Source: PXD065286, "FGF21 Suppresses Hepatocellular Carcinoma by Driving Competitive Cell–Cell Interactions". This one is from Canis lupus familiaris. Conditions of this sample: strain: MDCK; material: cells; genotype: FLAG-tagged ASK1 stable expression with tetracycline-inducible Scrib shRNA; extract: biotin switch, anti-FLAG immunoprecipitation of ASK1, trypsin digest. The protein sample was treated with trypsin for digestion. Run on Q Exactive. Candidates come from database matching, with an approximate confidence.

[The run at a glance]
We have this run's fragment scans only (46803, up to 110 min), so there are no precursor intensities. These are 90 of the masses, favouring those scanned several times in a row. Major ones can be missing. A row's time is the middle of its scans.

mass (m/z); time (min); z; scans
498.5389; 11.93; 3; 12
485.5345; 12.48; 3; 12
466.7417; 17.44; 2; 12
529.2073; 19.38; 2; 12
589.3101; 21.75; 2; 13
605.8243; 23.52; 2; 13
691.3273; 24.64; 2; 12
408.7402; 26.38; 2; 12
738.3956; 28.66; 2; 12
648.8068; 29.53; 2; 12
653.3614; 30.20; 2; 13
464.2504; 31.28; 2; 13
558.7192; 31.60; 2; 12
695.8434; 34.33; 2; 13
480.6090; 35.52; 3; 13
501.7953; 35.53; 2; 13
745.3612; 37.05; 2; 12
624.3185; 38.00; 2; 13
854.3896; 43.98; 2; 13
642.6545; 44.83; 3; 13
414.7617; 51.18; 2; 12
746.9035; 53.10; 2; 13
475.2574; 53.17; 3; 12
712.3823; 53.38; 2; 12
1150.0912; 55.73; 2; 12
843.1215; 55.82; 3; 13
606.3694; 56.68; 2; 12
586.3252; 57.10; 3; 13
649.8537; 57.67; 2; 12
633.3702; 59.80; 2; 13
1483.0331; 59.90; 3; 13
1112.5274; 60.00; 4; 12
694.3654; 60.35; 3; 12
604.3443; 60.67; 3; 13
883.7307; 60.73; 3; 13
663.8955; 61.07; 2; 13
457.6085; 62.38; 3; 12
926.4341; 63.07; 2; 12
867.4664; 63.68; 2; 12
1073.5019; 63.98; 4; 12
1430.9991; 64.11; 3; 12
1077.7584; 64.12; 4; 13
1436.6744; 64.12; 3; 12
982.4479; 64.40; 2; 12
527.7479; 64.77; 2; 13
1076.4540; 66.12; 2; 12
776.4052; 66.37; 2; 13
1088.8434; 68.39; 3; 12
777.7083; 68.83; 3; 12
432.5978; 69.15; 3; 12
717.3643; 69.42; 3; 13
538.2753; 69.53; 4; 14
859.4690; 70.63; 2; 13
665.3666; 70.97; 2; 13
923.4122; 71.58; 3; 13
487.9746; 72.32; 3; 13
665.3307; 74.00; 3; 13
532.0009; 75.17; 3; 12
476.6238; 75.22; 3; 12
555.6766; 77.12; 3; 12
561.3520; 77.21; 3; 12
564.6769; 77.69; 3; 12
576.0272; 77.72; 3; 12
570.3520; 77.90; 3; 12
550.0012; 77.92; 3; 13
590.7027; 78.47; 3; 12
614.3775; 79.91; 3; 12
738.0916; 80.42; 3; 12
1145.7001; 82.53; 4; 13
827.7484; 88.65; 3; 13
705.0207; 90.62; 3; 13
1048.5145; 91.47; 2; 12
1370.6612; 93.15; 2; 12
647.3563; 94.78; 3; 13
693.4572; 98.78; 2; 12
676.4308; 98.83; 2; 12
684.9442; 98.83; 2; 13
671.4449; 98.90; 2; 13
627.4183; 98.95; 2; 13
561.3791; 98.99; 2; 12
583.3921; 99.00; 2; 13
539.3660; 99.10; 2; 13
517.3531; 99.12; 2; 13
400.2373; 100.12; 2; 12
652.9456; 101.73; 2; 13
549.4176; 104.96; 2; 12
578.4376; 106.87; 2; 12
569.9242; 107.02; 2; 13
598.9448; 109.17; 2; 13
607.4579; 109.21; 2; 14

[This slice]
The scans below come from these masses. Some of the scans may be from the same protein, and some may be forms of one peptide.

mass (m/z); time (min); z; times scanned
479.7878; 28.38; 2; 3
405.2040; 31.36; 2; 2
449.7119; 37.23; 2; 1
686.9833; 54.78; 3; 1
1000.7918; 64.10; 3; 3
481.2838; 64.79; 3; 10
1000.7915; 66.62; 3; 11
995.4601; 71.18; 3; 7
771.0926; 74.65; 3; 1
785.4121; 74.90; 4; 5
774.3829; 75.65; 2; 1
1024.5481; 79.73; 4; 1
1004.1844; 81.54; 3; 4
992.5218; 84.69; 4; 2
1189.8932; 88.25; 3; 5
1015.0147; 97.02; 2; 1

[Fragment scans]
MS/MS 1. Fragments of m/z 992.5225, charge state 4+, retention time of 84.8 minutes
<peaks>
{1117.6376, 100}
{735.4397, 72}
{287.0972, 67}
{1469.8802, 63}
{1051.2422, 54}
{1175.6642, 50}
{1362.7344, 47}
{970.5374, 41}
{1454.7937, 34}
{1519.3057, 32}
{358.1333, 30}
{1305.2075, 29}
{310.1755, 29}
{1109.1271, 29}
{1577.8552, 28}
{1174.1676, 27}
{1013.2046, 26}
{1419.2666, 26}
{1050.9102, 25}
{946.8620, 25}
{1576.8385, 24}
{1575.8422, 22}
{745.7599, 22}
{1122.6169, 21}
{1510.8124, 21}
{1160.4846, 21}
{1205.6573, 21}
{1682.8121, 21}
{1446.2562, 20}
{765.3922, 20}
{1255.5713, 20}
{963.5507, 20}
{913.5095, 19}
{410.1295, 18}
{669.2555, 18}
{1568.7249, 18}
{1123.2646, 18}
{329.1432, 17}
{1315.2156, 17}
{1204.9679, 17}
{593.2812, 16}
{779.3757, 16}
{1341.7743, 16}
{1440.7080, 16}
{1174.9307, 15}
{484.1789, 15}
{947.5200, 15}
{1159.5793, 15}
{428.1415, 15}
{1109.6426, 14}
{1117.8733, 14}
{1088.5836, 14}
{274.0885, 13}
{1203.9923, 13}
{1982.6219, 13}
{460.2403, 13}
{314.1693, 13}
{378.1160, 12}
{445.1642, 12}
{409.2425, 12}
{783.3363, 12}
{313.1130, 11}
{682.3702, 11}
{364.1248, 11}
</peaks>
Potential peptides:
#1 DGNASGTTLLEALDC[+45.9877]ILPPTRPTDKPLRLPLQDVYK	90%
Peak labels:
287.0972,b3
310.1755,y2
314.1693,int(LEA)
358.1333,b4
378.1160,int(LDC[+45.9877])
409.2425,y3
428.1415,b5-NH3
445.1642,b5
484.1789,b6-H2O
735.4397,y12++
1013.2046,y26+++
1050.9102,y27+++
1051.2422,y27+++ isotope
1088.5836,y28+++
1109.1271,y19-NH3++
1117.6376,y19++
1174.1676,y20++
1203.9923,y32+++
1305.2075,y22++
1341.7743,y11
1362.7344,y23++
1419.2666,y24++
1446.2562,y25-NH3++
1454.7937,y25++
1469.8802,y12
1510.8124,y26-NH3++
1519.3057,y26++
1575.8422,y27++

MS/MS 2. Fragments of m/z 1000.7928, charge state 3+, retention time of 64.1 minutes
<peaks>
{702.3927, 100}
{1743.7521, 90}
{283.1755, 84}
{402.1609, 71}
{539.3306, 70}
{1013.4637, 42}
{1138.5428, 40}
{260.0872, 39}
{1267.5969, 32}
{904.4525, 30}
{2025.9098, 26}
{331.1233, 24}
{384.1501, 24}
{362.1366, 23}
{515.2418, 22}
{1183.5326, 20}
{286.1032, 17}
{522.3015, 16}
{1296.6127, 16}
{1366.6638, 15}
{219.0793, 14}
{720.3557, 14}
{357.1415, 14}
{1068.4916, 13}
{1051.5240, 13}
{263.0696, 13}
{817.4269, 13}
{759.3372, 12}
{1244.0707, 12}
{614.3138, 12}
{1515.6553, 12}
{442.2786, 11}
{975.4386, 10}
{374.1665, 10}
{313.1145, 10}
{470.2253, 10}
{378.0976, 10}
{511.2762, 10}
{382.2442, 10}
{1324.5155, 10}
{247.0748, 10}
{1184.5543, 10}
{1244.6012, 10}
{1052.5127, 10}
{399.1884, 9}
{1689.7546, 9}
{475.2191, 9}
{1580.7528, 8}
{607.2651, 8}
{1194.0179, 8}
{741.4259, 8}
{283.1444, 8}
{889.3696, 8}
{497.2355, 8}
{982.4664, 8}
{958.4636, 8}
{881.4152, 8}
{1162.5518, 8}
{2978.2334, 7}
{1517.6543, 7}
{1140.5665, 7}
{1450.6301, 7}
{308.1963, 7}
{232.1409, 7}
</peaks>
Potential peptides:
#1 SGDAAIVDM[+15.9949]VPGKPMC[+45.9877]VESFSDYPPLGR	90%
Peak labels:
232.1409,y2
260.0872,b3
263.0696,int(DM[+15.9949])
283.1755,int(PGK)
308.1963,int(PPL)
313.1145,b4-H2O
331.1233,b4
362.1366,int(VDM[+15.9949])
374.1665,a5
378.0976,int(PMC[+45.9877])
382.2442,int(VPGK)
384.1501,b5-H2O
402.1609,b5
442.2786,y4
475.2191,int(IVDM[+15.9949])
497.2355,b6-H2O
515.2418,b6
522.3015,y5-NH3
539.3306,y5
614.3138,b7
702.3927,y6
817.4269,y7
904.4525,y8
975.4386,b10
1013.4637,y18++
1051.5240,y9
1138.5428,y10
1194.0179,y21++
1267.5969,y11
1366.6638,y12
1515.6553,y13
1743.7521,y15
2025.9098,y18

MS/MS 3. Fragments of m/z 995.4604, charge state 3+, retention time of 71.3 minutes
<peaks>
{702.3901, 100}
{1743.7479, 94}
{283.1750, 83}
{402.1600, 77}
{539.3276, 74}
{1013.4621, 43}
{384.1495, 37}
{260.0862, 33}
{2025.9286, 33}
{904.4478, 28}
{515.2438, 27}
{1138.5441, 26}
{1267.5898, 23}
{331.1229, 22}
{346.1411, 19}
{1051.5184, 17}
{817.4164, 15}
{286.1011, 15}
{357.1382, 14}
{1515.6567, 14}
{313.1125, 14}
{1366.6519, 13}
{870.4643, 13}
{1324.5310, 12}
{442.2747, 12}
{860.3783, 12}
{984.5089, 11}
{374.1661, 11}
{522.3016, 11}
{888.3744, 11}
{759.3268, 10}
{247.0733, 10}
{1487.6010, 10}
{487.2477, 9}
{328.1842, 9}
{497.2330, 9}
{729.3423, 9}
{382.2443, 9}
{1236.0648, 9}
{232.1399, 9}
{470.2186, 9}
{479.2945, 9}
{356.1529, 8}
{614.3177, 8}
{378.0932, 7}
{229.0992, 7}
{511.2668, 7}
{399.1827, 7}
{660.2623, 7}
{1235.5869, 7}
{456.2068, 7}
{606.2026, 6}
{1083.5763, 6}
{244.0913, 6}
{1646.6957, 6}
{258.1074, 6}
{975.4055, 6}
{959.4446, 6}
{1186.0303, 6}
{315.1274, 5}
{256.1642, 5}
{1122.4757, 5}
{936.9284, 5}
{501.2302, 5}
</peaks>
Against scan 2, this peptide measures about 16.00 Da lighter. Shared peaks include that scan's y9, y10, y11, y12, y13, y15, y18 and y18++. Shifted by that mass, divided by the ion's charge: that scan's b10 to 959.4446, y21++ to 1186.0303.
Potential peptides:
#1 SGDAAIVDMVPGKPMC[+45.9877]VESFSDYPPLGR	90%
Peak labels:
229.0992,int(PM)
232.1399,y2
244.0913,int(GDA)
247.0733,int(DM)
256.1642,int(AAI)
258.1074,int(DAA)
260.0862,b3
283.1750,int(PGK)
313.1125,b4-H2O
315.1274,int(GDAA)
328.1842,int(IVD)
331.1229,b4
346.1411,int(VDM)
374.1661,a5
378.0932,int(PMC[+45.9877])
382.2443,int(VPGK)
384.1495,b5-H2O
402.1600,b5
442.2747,y4
487.2477,a6
497.2330,b6-H2O
511.2668,int(PGKPM)
515.2438,b6
522.3016,y5-NH3
539.3276,y5
606.2026,int(PMC[+45.9877]VE)
614.3177,b7
660.2623,int(PGKPMC[+45.9877])
702.3901,y6
729.3423,b8
817.4164,y7
860.3783,b9
904.4478,y8
959.4446,b10
1013.4621,y18++
1051.5184,y9
1138.5441,y10
1186.0303,y21++
1267.5898,y11
1366.6519,y12
1515.6567,y13
1646.6957,y14
1743.7479,y15
2025.9286,y18

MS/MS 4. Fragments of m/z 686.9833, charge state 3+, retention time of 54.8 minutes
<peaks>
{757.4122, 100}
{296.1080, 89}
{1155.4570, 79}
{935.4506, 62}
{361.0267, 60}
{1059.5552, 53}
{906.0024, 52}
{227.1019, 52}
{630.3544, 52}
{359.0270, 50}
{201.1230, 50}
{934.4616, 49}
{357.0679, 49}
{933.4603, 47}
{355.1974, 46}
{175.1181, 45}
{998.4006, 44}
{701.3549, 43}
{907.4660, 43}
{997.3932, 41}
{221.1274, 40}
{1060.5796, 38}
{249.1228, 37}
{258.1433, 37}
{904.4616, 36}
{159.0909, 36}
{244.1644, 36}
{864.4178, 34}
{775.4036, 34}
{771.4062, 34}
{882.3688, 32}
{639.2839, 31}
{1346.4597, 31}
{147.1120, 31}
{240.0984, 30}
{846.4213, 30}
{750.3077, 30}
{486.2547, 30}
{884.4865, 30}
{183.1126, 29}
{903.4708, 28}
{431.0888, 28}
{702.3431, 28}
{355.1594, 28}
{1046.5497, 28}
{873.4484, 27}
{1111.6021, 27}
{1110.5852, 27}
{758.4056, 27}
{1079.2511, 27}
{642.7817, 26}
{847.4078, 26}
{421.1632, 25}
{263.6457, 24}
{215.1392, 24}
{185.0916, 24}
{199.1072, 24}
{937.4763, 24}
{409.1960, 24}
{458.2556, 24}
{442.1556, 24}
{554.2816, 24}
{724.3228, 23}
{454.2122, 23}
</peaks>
Potential peptides:
#1 KEDLISAFGTDDQTEIC[+45.9877]K	90%
Peak labels:
147.1120,y1
258.1433,b2
296.1080,y2
355.1594,b3-H2O
409.1960,y3
486.2547,b4
639.2839,y5
750.3077,y6-NH3
757.4122,b7
882.3688,y7
904.4616,b8
997.3932,y8
998.4006,y8 isotope
1155.4570,y10

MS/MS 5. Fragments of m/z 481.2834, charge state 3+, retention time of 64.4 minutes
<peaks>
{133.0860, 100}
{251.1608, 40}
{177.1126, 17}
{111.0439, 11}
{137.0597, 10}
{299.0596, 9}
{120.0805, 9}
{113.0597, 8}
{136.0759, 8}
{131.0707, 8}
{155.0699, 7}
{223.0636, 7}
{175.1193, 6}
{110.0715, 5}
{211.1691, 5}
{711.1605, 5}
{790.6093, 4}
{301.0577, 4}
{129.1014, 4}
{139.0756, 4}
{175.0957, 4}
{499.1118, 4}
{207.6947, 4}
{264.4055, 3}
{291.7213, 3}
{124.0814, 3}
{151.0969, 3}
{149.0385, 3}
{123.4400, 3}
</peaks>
Potential peptides: not identified

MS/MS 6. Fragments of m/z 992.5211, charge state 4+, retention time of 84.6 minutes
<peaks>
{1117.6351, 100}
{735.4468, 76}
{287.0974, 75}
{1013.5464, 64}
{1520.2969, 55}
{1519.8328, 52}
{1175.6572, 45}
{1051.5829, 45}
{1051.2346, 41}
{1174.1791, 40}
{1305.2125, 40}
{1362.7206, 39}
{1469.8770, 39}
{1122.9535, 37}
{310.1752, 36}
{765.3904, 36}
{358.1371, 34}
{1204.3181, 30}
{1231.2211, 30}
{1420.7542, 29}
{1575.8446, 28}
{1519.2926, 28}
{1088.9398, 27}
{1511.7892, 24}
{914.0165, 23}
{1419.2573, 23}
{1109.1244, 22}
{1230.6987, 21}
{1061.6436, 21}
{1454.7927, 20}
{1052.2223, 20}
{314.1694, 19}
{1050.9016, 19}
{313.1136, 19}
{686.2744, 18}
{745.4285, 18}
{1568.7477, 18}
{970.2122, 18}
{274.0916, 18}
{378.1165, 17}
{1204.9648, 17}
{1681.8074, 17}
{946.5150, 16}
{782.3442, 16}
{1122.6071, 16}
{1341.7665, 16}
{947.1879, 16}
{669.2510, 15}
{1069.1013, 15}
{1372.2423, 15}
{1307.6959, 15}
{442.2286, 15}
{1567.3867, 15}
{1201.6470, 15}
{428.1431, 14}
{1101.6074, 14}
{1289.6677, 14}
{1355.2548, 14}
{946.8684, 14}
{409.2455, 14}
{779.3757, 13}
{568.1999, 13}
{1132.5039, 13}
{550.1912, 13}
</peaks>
The same precursor as scan 1 and at about the same time. The peaks in common include that scan's y20++, y22++, y23++, y24++, y25++, y26++, y27++ and y27+++.
Potential peptides:
#1 DGNASGTTLLEALDC[+45.9877]ILPPTRPTDKPLRLPLQDVYK	90%
Peak labels:
287.0974,b3
310.1752,y2
314.1694,int(LEA)
358.1371,b4
378.1165,int(LDC[+45.9877])
409.2455,y3
428.1431,b5-NH3
442.2286,int(PTDK)
686.2744,b8-H2O
735.4468,y12++
745.4285,y19+++
946.5150,y24+++
970.2122,y25+++
1050.9016,y27+++
1051.2346,y27+++ isotope
1069.1013,y18++
1109.1244,y19-NH3++
1117.6351,y19++
1174.1791,y20++
1230.6987,y21++
1305.2125,y22++
1341.7665,y11
1362.7206,y23++
1419.2573,y24++
1454.7927,y25++
1469.8770,y12
1519.2926,y26++
1575.8446,y27++

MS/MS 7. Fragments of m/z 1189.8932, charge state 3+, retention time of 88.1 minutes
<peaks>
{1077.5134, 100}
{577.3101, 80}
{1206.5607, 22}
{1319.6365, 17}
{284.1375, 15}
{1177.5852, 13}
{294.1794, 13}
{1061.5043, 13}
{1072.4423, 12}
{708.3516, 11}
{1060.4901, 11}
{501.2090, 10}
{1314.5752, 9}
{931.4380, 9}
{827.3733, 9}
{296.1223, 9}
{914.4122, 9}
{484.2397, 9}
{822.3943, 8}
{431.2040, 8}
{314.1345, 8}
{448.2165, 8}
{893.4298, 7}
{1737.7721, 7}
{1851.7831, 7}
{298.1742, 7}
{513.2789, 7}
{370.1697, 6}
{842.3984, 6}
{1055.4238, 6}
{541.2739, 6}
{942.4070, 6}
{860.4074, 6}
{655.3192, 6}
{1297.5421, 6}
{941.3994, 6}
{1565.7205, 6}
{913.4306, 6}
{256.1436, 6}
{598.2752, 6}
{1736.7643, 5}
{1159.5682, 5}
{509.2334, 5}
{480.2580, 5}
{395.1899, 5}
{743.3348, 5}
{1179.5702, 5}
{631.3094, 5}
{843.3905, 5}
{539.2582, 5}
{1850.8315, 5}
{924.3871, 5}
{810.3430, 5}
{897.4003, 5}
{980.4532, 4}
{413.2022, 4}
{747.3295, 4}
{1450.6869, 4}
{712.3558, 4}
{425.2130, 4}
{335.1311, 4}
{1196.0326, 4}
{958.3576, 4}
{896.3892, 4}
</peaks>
Potential peptides: unknown

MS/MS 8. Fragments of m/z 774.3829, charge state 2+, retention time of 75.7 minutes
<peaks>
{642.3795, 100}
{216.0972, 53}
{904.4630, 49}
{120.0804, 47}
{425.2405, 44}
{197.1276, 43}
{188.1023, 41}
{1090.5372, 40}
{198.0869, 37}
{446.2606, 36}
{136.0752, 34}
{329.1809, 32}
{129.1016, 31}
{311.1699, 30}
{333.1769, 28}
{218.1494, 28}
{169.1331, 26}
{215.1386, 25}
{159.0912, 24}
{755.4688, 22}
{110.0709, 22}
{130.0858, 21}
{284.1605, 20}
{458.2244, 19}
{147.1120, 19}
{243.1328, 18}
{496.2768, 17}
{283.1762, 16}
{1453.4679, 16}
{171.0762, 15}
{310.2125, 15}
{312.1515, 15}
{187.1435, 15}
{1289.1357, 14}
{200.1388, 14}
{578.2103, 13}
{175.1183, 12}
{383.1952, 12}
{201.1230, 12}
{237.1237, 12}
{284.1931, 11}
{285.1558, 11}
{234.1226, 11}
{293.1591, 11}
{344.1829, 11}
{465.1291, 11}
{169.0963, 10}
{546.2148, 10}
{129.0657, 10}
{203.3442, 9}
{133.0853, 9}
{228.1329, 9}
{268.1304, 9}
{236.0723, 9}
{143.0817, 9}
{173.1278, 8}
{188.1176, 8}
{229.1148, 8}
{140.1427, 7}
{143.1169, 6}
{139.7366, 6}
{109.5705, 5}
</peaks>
Potential peptides:
#1 NTLEWC[+45.9877]LPVIDAK	90%
Peak labels:
129.1016,y1-H2O
130.0858,y1-NH3
147.1120,y1
159.0912,W immonium
169.1331,int(PV-CO)
187.1435,int(TL-CO)
188.1023,a2
197.1276,int(PV)
198.0869,b2-H2O
200.1388,y2-H2O
201.1230,y2-NH3
215.1386,int(TL)
216.0972,b2
218.1494,y2
243.1328,int(LE)
310.2125,int(LPV)
311.1699,b3-H2O
312.1515,b3-NH3
329.1809,b3
333.1769,y3
344.1829,int(TLE)
425.2405,int(PVID)
446.2606,y4
458.2244,b4
496.2768,int(PVIDA)
546.2148,int(WC[+45.9877]LP)
578.2103,int(LEWC[+45.9877])
642.3795,y6
755.4688,y7
904.4630,y8
1090.5372,y9

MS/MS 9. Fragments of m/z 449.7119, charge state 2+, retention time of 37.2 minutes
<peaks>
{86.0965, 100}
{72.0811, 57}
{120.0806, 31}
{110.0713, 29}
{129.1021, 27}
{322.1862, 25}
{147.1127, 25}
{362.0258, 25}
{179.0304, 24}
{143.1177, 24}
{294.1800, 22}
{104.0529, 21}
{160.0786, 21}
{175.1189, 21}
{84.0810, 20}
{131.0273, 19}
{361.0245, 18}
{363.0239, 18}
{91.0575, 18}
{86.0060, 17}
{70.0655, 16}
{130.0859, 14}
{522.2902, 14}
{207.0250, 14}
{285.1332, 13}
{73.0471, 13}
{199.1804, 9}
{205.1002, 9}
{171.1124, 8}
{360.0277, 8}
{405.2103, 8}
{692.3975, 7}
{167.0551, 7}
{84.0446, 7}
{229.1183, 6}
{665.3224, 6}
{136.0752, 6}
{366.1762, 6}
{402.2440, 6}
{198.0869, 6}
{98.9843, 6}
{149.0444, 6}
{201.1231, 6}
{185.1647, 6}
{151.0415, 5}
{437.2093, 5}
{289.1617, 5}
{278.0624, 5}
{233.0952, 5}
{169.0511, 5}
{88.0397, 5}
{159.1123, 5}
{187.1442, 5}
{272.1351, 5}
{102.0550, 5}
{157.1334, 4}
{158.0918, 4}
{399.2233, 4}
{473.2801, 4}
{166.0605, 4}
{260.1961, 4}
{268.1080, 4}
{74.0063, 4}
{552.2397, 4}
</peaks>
Potential peptides:
#1 GC[+45.9877]AVVEFK	90%
Peak labels:
72.0811,V immonium
84.0446,E-H2O immonium
84.0810,K-NH3 immonium
102.0550,E immonium
120.0806,F immonium
129.1021,y1-H2O
130.0859,y1-NH3
147.1127,y1
179.0304,a2
207.0250,b2
278.0624,b3
294.1800,y2
399.2233,int(AVVE)
405.2103,y3-H2O
522.2902,y4
692.3975,y6

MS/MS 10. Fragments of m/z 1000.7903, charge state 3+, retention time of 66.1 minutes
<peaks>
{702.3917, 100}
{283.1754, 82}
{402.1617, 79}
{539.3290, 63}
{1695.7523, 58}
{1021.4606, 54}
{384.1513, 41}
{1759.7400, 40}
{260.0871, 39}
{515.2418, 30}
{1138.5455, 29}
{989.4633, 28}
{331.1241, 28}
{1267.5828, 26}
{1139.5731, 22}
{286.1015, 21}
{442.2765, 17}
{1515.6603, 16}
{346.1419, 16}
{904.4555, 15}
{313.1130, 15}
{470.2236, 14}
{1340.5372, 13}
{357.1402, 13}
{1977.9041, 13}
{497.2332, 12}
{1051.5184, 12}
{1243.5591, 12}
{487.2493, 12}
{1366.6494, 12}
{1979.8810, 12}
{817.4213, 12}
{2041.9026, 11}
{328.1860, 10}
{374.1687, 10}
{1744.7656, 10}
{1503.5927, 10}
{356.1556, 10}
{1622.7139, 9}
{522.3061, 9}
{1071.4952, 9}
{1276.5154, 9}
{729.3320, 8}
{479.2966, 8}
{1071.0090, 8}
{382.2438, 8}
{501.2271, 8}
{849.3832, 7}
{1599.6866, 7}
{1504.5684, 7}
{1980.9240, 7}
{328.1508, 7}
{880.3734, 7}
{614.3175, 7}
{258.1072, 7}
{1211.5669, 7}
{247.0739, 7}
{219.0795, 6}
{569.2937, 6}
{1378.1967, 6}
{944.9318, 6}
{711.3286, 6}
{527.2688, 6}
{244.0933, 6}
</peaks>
Same precursor as scan 2, but 2 min later. A modification may sit on another residue here, which would move the fragments between the two sites. Recurring here: scan 2's y6, y7, y8, y9, y10, y11, y12 and y13.
Potential peptides:
#1 SGDAAIVDMVPGKPM[+15.9949]C[+45.9877]VESFSDYPPLGR	90%
Peak labels:
219.0795,int(DM-CO)
244.0933,int(GDA)
247.0739,int(DM)
258.1072,int(DAA)
260.0871,b3
283.1754,int(PGK)
313.1130,b4-H2O
328.1860,int(IVD)
331.1241,b4
346.1419,int(VDM)
374.1687,a5
382.2438,int(VPGK)
384.1513,b5-H2O
402.1617,b5
442.2765,y4
487.2493,a6
497.2332,b6-H2O
515.2418,b6
522.3061,y5-NH3
539.3290,y5
614.3175,b7
702.3917,y6
711.3286,b8-H2O
729.3320,b8
817.4213,y7
880.3734,y15++
904.4555,y8
989.4633,y18-CH4SO++
1021.4606,y18++
1051.5184,y9
1071.0090,y19++
1138.5455,y10
1211.5669,y22-CH4SO++
1243.5591,y22++
1267.5828,y11
1366.6494,y12
1515.6603,y13
1695.7523,y15-CH4SO
1759.7400,y15
1977.9041,y18-CH4SO
2041.9026,y18

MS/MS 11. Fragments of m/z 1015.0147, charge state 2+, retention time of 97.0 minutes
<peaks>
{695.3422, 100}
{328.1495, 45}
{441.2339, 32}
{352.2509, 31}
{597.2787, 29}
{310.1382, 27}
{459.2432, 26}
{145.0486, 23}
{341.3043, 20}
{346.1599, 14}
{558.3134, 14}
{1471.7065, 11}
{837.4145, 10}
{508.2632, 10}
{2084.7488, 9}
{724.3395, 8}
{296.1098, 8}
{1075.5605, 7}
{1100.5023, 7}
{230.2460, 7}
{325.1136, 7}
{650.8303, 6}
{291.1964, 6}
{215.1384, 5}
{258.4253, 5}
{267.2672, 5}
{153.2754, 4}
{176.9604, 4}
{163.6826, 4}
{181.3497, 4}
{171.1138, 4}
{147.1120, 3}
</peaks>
Potential peptides:
#1 [+42.0106]-TTTLVSATIFDLSEVLC[+45.9877]K	90%
Peak labels:
147.1120,y1
296.1098,y2
328.1495,b3-H2O
346.1599,b3
441.2339,b4-H2O
459.2432,b4
508.2632,y4
558.3134,b5
724.3395,y6
837.4145,y7
1471.7065,y13

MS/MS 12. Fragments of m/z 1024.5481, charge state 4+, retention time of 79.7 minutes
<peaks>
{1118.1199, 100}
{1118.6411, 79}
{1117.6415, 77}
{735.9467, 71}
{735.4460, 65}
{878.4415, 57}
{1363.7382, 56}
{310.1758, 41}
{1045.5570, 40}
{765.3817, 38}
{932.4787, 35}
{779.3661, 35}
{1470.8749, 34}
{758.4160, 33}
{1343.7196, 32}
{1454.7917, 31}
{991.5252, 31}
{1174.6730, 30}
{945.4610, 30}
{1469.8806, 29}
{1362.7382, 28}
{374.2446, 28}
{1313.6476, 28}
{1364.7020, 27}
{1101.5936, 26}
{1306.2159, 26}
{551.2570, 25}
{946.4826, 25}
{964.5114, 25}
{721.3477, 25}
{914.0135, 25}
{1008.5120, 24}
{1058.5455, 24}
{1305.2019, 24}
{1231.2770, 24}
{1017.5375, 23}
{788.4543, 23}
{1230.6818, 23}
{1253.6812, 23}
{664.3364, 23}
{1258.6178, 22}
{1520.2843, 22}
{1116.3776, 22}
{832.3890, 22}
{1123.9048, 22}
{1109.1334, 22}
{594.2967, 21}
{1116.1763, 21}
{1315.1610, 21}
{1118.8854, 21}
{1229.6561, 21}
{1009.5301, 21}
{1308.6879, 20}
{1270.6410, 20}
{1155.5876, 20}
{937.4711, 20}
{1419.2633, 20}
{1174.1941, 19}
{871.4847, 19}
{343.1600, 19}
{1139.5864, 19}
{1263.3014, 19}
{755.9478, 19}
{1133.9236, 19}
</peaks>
Against scan 1, the neutral mass is about 128.10 Da heavier. The peaks in common include that scan's y2, y12, y12++, y19++, y22++, y23++, y24++ and y25++.
Potential peptides:
#1 KDGNASGTTLLEALDC[+45.9877]ILPPTRPTDKPLRLPLQDVYK	90%
Peak labels:
310.1758,y2
343.1600,int(QDV)
594.2967,b12++
735.4460,y12++
735.9467,y12++ isotope
832.3890,b9
945.4610,b10
1058.5455,b11
1109.1334,y19-NH3++
1117.6415,y19++
1174.1941,y20++
1229.6561,b34+++
1258.6178,b13
1305.2019,y22++
1313.6476,b25++
1362.7382,y23++
1419.2633,y24++
1454.7917,y25++
1469.8806,y12
1470.8749,y12 isotope

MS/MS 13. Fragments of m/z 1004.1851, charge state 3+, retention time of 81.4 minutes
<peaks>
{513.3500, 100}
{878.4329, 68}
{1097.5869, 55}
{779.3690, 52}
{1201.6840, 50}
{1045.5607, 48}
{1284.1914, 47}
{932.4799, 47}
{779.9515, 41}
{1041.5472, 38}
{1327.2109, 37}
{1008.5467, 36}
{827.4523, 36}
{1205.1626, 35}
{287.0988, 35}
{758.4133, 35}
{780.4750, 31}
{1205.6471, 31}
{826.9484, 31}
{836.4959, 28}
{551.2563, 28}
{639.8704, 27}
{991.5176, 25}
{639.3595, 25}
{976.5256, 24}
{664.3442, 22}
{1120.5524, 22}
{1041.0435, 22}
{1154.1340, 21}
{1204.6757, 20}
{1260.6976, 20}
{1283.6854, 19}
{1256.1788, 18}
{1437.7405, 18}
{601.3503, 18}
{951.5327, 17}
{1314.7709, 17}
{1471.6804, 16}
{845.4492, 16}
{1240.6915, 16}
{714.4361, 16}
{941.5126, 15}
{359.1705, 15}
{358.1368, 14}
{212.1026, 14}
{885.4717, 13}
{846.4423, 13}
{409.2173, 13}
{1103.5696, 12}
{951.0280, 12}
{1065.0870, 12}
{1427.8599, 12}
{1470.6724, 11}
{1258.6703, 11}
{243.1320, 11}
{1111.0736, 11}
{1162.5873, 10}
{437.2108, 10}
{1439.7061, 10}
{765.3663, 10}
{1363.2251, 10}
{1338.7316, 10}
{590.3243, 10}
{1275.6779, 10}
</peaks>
Against scan 6, this peptide measures about 956.52 Da lighter. Recurring here: that scan's b3 and b4. Moved by the same mass, divided by the ion's charge: scan 6's y12 to 513.3500 (y4 here), y19++ to 639.3595 (y11++ here), y22++ to 826.9484 (y14++ here), y25++ to 976.5256 (y17++ here), y26++ to 1041.0435 (y18++ here).
Potential peptides:
#1 DGNASGTTLLEALDC[+45.9877]ILPPTRPTDKPLR	90%
Peak labels:
287.0988,b3
358.1368,b4
513.3500,y4
639.3595,y11++
826.9484,y14++
827.4523,y14++ isotope
932.4799,y16-NH3++
976.5256,y17++
1041.0435,y18++
1041.5472,y18++ isotope
1097.5869,y19++
1154.1340,y20++
1204.6757,y21++
1260.6976,y11-NH3
1283.6854,y23++
1284.1914,y23++ isotope
1327.2109,y24++

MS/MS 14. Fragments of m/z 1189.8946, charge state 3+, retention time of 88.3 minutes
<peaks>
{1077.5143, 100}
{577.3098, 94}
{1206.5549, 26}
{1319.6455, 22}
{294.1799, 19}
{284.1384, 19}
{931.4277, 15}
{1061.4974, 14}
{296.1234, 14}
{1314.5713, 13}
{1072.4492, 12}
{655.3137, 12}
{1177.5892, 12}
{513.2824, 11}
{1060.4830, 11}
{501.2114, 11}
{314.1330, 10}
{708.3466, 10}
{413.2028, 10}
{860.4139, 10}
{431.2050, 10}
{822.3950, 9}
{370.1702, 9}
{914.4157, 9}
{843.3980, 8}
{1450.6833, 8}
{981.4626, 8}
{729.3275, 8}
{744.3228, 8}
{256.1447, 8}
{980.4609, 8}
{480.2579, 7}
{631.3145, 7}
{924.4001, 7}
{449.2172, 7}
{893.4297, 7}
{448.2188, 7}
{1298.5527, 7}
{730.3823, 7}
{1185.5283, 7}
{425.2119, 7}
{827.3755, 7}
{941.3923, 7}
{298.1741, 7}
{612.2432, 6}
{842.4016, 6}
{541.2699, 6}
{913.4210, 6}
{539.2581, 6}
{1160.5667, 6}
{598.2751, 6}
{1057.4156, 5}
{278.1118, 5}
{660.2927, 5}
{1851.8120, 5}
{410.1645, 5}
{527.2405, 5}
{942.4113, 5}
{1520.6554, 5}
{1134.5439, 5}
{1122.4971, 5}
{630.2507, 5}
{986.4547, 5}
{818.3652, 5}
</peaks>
Potential peptides: unidentified

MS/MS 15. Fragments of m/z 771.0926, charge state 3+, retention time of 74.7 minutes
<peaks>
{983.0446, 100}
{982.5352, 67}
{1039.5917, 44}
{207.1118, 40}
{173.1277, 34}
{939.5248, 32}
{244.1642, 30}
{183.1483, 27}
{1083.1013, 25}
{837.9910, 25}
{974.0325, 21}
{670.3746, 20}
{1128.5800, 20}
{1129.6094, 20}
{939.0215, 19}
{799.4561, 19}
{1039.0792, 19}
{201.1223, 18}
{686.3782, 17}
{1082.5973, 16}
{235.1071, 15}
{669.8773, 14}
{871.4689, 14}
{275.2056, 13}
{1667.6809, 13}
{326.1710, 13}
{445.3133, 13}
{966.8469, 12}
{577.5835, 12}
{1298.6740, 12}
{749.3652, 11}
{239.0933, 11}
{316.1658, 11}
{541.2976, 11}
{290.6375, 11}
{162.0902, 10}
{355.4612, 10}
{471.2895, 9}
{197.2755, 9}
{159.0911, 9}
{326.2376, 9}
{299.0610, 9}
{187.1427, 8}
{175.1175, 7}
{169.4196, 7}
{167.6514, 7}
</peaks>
Potential peptides: unassigned

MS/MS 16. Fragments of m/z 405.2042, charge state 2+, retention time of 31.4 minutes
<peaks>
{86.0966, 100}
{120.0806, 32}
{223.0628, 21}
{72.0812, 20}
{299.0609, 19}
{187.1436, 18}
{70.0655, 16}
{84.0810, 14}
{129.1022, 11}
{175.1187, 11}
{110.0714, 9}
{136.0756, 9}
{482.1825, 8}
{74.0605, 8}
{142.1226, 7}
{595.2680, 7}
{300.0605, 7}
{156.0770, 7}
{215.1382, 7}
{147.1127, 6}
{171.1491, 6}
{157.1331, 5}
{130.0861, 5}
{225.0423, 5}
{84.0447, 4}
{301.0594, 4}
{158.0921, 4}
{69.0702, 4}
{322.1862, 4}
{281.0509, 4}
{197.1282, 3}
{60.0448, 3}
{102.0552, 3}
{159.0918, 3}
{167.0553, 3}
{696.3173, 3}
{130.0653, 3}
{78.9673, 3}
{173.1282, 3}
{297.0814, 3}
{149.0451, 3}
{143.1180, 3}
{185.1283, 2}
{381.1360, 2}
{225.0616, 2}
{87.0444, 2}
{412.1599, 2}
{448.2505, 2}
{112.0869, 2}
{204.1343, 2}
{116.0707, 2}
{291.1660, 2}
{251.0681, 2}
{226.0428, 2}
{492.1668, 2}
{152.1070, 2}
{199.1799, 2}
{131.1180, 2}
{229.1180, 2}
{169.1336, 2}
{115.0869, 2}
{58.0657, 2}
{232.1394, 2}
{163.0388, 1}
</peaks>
Potential peptides:
#1 ITLTC[+45.9877]GR	90%
Peak labels:
74.0605,T immonium
86.0966,L/I immonium
112.0869,R-NH3 immonium
158.0921,y1-NH3
175.1187,y1
187.1436,a2
197.1282,b2-H2O
215.1382,b2
232.1394,y2
381.1360,y3
482.1825,y4
595.2680,y5
696.3173,y6

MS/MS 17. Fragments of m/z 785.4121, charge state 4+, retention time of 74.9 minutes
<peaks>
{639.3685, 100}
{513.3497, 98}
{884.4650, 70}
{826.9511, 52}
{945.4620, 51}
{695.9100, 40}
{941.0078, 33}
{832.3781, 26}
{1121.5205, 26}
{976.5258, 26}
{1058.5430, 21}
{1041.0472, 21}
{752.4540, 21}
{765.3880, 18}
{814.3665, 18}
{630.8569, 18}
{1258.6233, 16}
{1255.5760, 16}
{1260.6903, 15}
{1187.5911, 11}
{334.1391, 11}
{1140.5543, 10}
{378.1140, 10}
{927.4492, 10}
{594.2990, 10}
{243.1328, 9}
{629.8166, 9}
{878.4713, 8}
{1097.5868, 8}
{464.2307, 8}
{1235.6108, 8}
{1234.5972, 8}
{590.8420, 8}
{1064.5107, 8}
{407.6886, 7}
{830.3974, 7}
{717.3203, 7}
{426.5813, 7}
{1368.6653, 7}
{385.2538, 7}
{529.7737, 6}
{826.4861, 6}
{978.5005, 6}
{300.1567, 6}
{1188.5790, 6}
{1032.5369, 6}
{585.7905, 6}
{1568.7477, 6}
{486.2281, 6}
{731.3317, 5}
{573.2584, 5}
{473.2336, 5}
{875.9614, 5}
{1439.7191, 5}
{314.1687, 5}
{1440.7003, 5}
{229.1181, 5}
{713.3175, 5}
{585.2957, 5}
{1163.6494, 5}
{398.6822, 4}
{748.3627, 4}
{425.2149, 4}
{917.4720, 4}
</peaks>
Against scan 13, the neutral mass is about 128.09 Da heavier. Recurring here: scan 13's y4, y11++, y14++, y17++, y18++ and y19++. Moved by the same mass: that scan's b4 to 486.2281 (b5 here).
Potential peptides:
#1 KDGNASGTTLLEALDC[+45.9877]ILPPTRPTDKPLR	90%
Peak labels:
229.1181,int(LD)
243.1328,int(LE)
300.1567,int(ALD)
314.1687,int(LEA)
378.1140,int(LDC[+45.9877])
385.2538,y3
407.6886,b9-H2O++
426.5813,y11+++
464.2307,b10-H2O++
473.2336,b10++
486.2281,b5
513.3497,y4
529.7737,b11++
573.2584,b6
585.2957,b12-H2O++
585.7905,b12-NH3++
590.8420,y10++
594.2990,b12++
629.8166,b13++
630.8569,y11-NH3++
639.3685,y11++
695.9100,y12++
713.3175,b8-H2O
731.3317,b8
752.4540,y13++
814.3665,b9-H2O
826.9511,y14++
832.3781,b9
884.4650,y15++
917.4720,a10
927.4492,b10-H2O
941.0078,y16++
945.4620,b10
976.5258,y17++
1032.5369,y18-NH3++
1041.0472,y18++
1058.5430,b11
1097.5868,y19++
1163.6494,y10-NH3
1187.5911,b12
1258.6233,b13
Probably co-isolated: DAFLGSFLYEYSR, 2+, precursor 784.37. Ions: b3 334.1391, y3 425.2149, y5 717.3203, y6 830.3974, y9 1121.5205

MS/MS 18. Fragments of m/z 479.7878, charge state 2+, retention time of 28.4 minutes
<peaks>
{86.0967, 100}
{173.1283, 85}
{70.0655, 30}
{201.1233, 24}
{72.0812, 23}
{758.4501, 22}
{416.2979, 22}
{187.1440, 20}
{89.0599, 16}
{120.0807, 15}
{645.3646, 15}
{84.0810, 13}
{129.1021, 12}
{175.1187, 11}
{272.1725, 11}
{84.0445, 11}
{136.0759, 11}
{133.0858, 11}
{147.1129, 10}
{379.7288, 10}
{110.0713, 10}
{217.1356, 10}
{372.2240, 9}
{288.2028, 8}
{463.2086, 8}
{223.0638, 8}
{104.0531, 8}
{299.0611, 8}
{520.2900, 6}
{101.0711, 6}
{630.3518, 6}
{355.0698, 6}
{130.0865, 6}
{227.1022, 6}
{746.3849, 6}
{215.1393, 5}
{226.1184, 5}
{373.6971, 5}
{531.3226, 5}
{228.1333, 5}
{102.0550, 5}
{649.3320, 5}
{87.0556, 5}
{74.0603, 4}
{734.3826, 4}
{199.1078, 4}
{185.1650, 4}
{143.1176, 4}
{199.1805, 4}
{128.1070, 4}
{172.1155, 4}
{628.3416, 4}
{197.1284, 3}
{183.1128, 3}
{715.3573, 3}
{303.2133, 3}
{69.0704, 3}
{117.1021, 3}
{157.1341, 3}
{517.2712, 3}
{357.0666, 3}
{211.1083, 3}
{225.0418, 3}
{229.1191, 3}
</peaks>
Potential peptides:
#1 TVVENIRK	35%
#2 other	65%
Peak labels:
72.0812,V immonium
74.0603,a1
84.0445,E-H2O immonium
84.0810,K-NH3 immonium
86.0967,L/I immonium
87.0556,N immonium
102.0550,E immonium
129.1021,y1-H2O
130.0865,y1-NH3
147.1129,y1
173.1283,a2
183.1128,b2-H2O
201.1233,b2
211.1083,int(VE-H2O)
228.1333,int(NI)
229.1191,int(VE)
303.2133,y2
379.7288,y6++
416.2979,y3
758.4501,y6

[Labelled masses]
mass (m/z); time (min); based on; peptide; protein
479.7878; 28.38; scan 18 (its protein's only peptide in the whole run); TVVENIRK (only a guess); NUP107, if the peptide is right (rests on one peptide)
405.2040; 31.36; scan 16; ITLTC[+45.9877]GR; ARCN1
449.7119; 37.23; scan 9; GC[+45.9877]AVVEFK; HNRNPM
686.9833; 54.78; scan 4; KEDLISAFGTDDQTEIC[+45.9877]K; SBDS
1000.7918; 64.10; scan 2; SGDAAIVDM[+15.9949]VPGKPMC[+45.9877]VESFSDYPPLGR; EEF1A1
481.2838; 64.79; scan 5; unlabelled; -
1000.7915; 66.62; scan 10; SGDAAIVDMVPGKPM[+15.9949]C[+45.9877]VESFSDYPPLGR; EEF1A1
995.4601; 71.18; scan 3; SGDAAIVDMVPGKPMC[+45.9877]VESFSDYPPLGR; EEF1A1
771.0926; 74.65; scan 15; unlabelled; -
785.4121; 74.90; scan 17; KDGNASGTTLLEALDC[+45.9877]ILPPTRPTDKPLR; EEF1A1
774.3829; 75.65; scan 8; NTLEWC[+45.9877]LPVIDAK; ARCN1
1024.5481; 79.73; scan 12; KDGNASGTTLLEALDC[+45.9877]ILPPTRPTDKPLRLPLQDVYK; EEF1A1
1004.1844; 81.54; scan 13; DGNASGTTLLEALDC[+45.9877]ILPPTRPTDKPLR; EEF1A1
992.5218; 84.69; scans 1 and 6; DGNASGTTLLEALDC[+45.9877]ILPPTRPTDKPLRLPLQDVYK; EEF1A1
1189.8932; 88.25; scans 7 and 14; unlabelled; -
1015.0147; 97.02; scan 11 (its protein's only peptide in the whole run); [+42.0106]-TTTLVSATIFDLSEVLC[+45.9877]K; ZFP36L1 (rests on one peptide)

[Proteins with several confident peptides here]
- Scans 1, 2, 3, 6, 10, 12, 13 and 17: 5 peptides of Elongation factor 1-alpha (EEF1A1, A0A8C0NJT4). These scans cover residues 219-255 and 396-423 of its 462 residues.
- Scans 8 and 16: 2 peptides of Coatomer subunit delta (ARCN1, A0A8C0MEI1). These scans cover residues 285-291 and 439-451 of its 514 residues.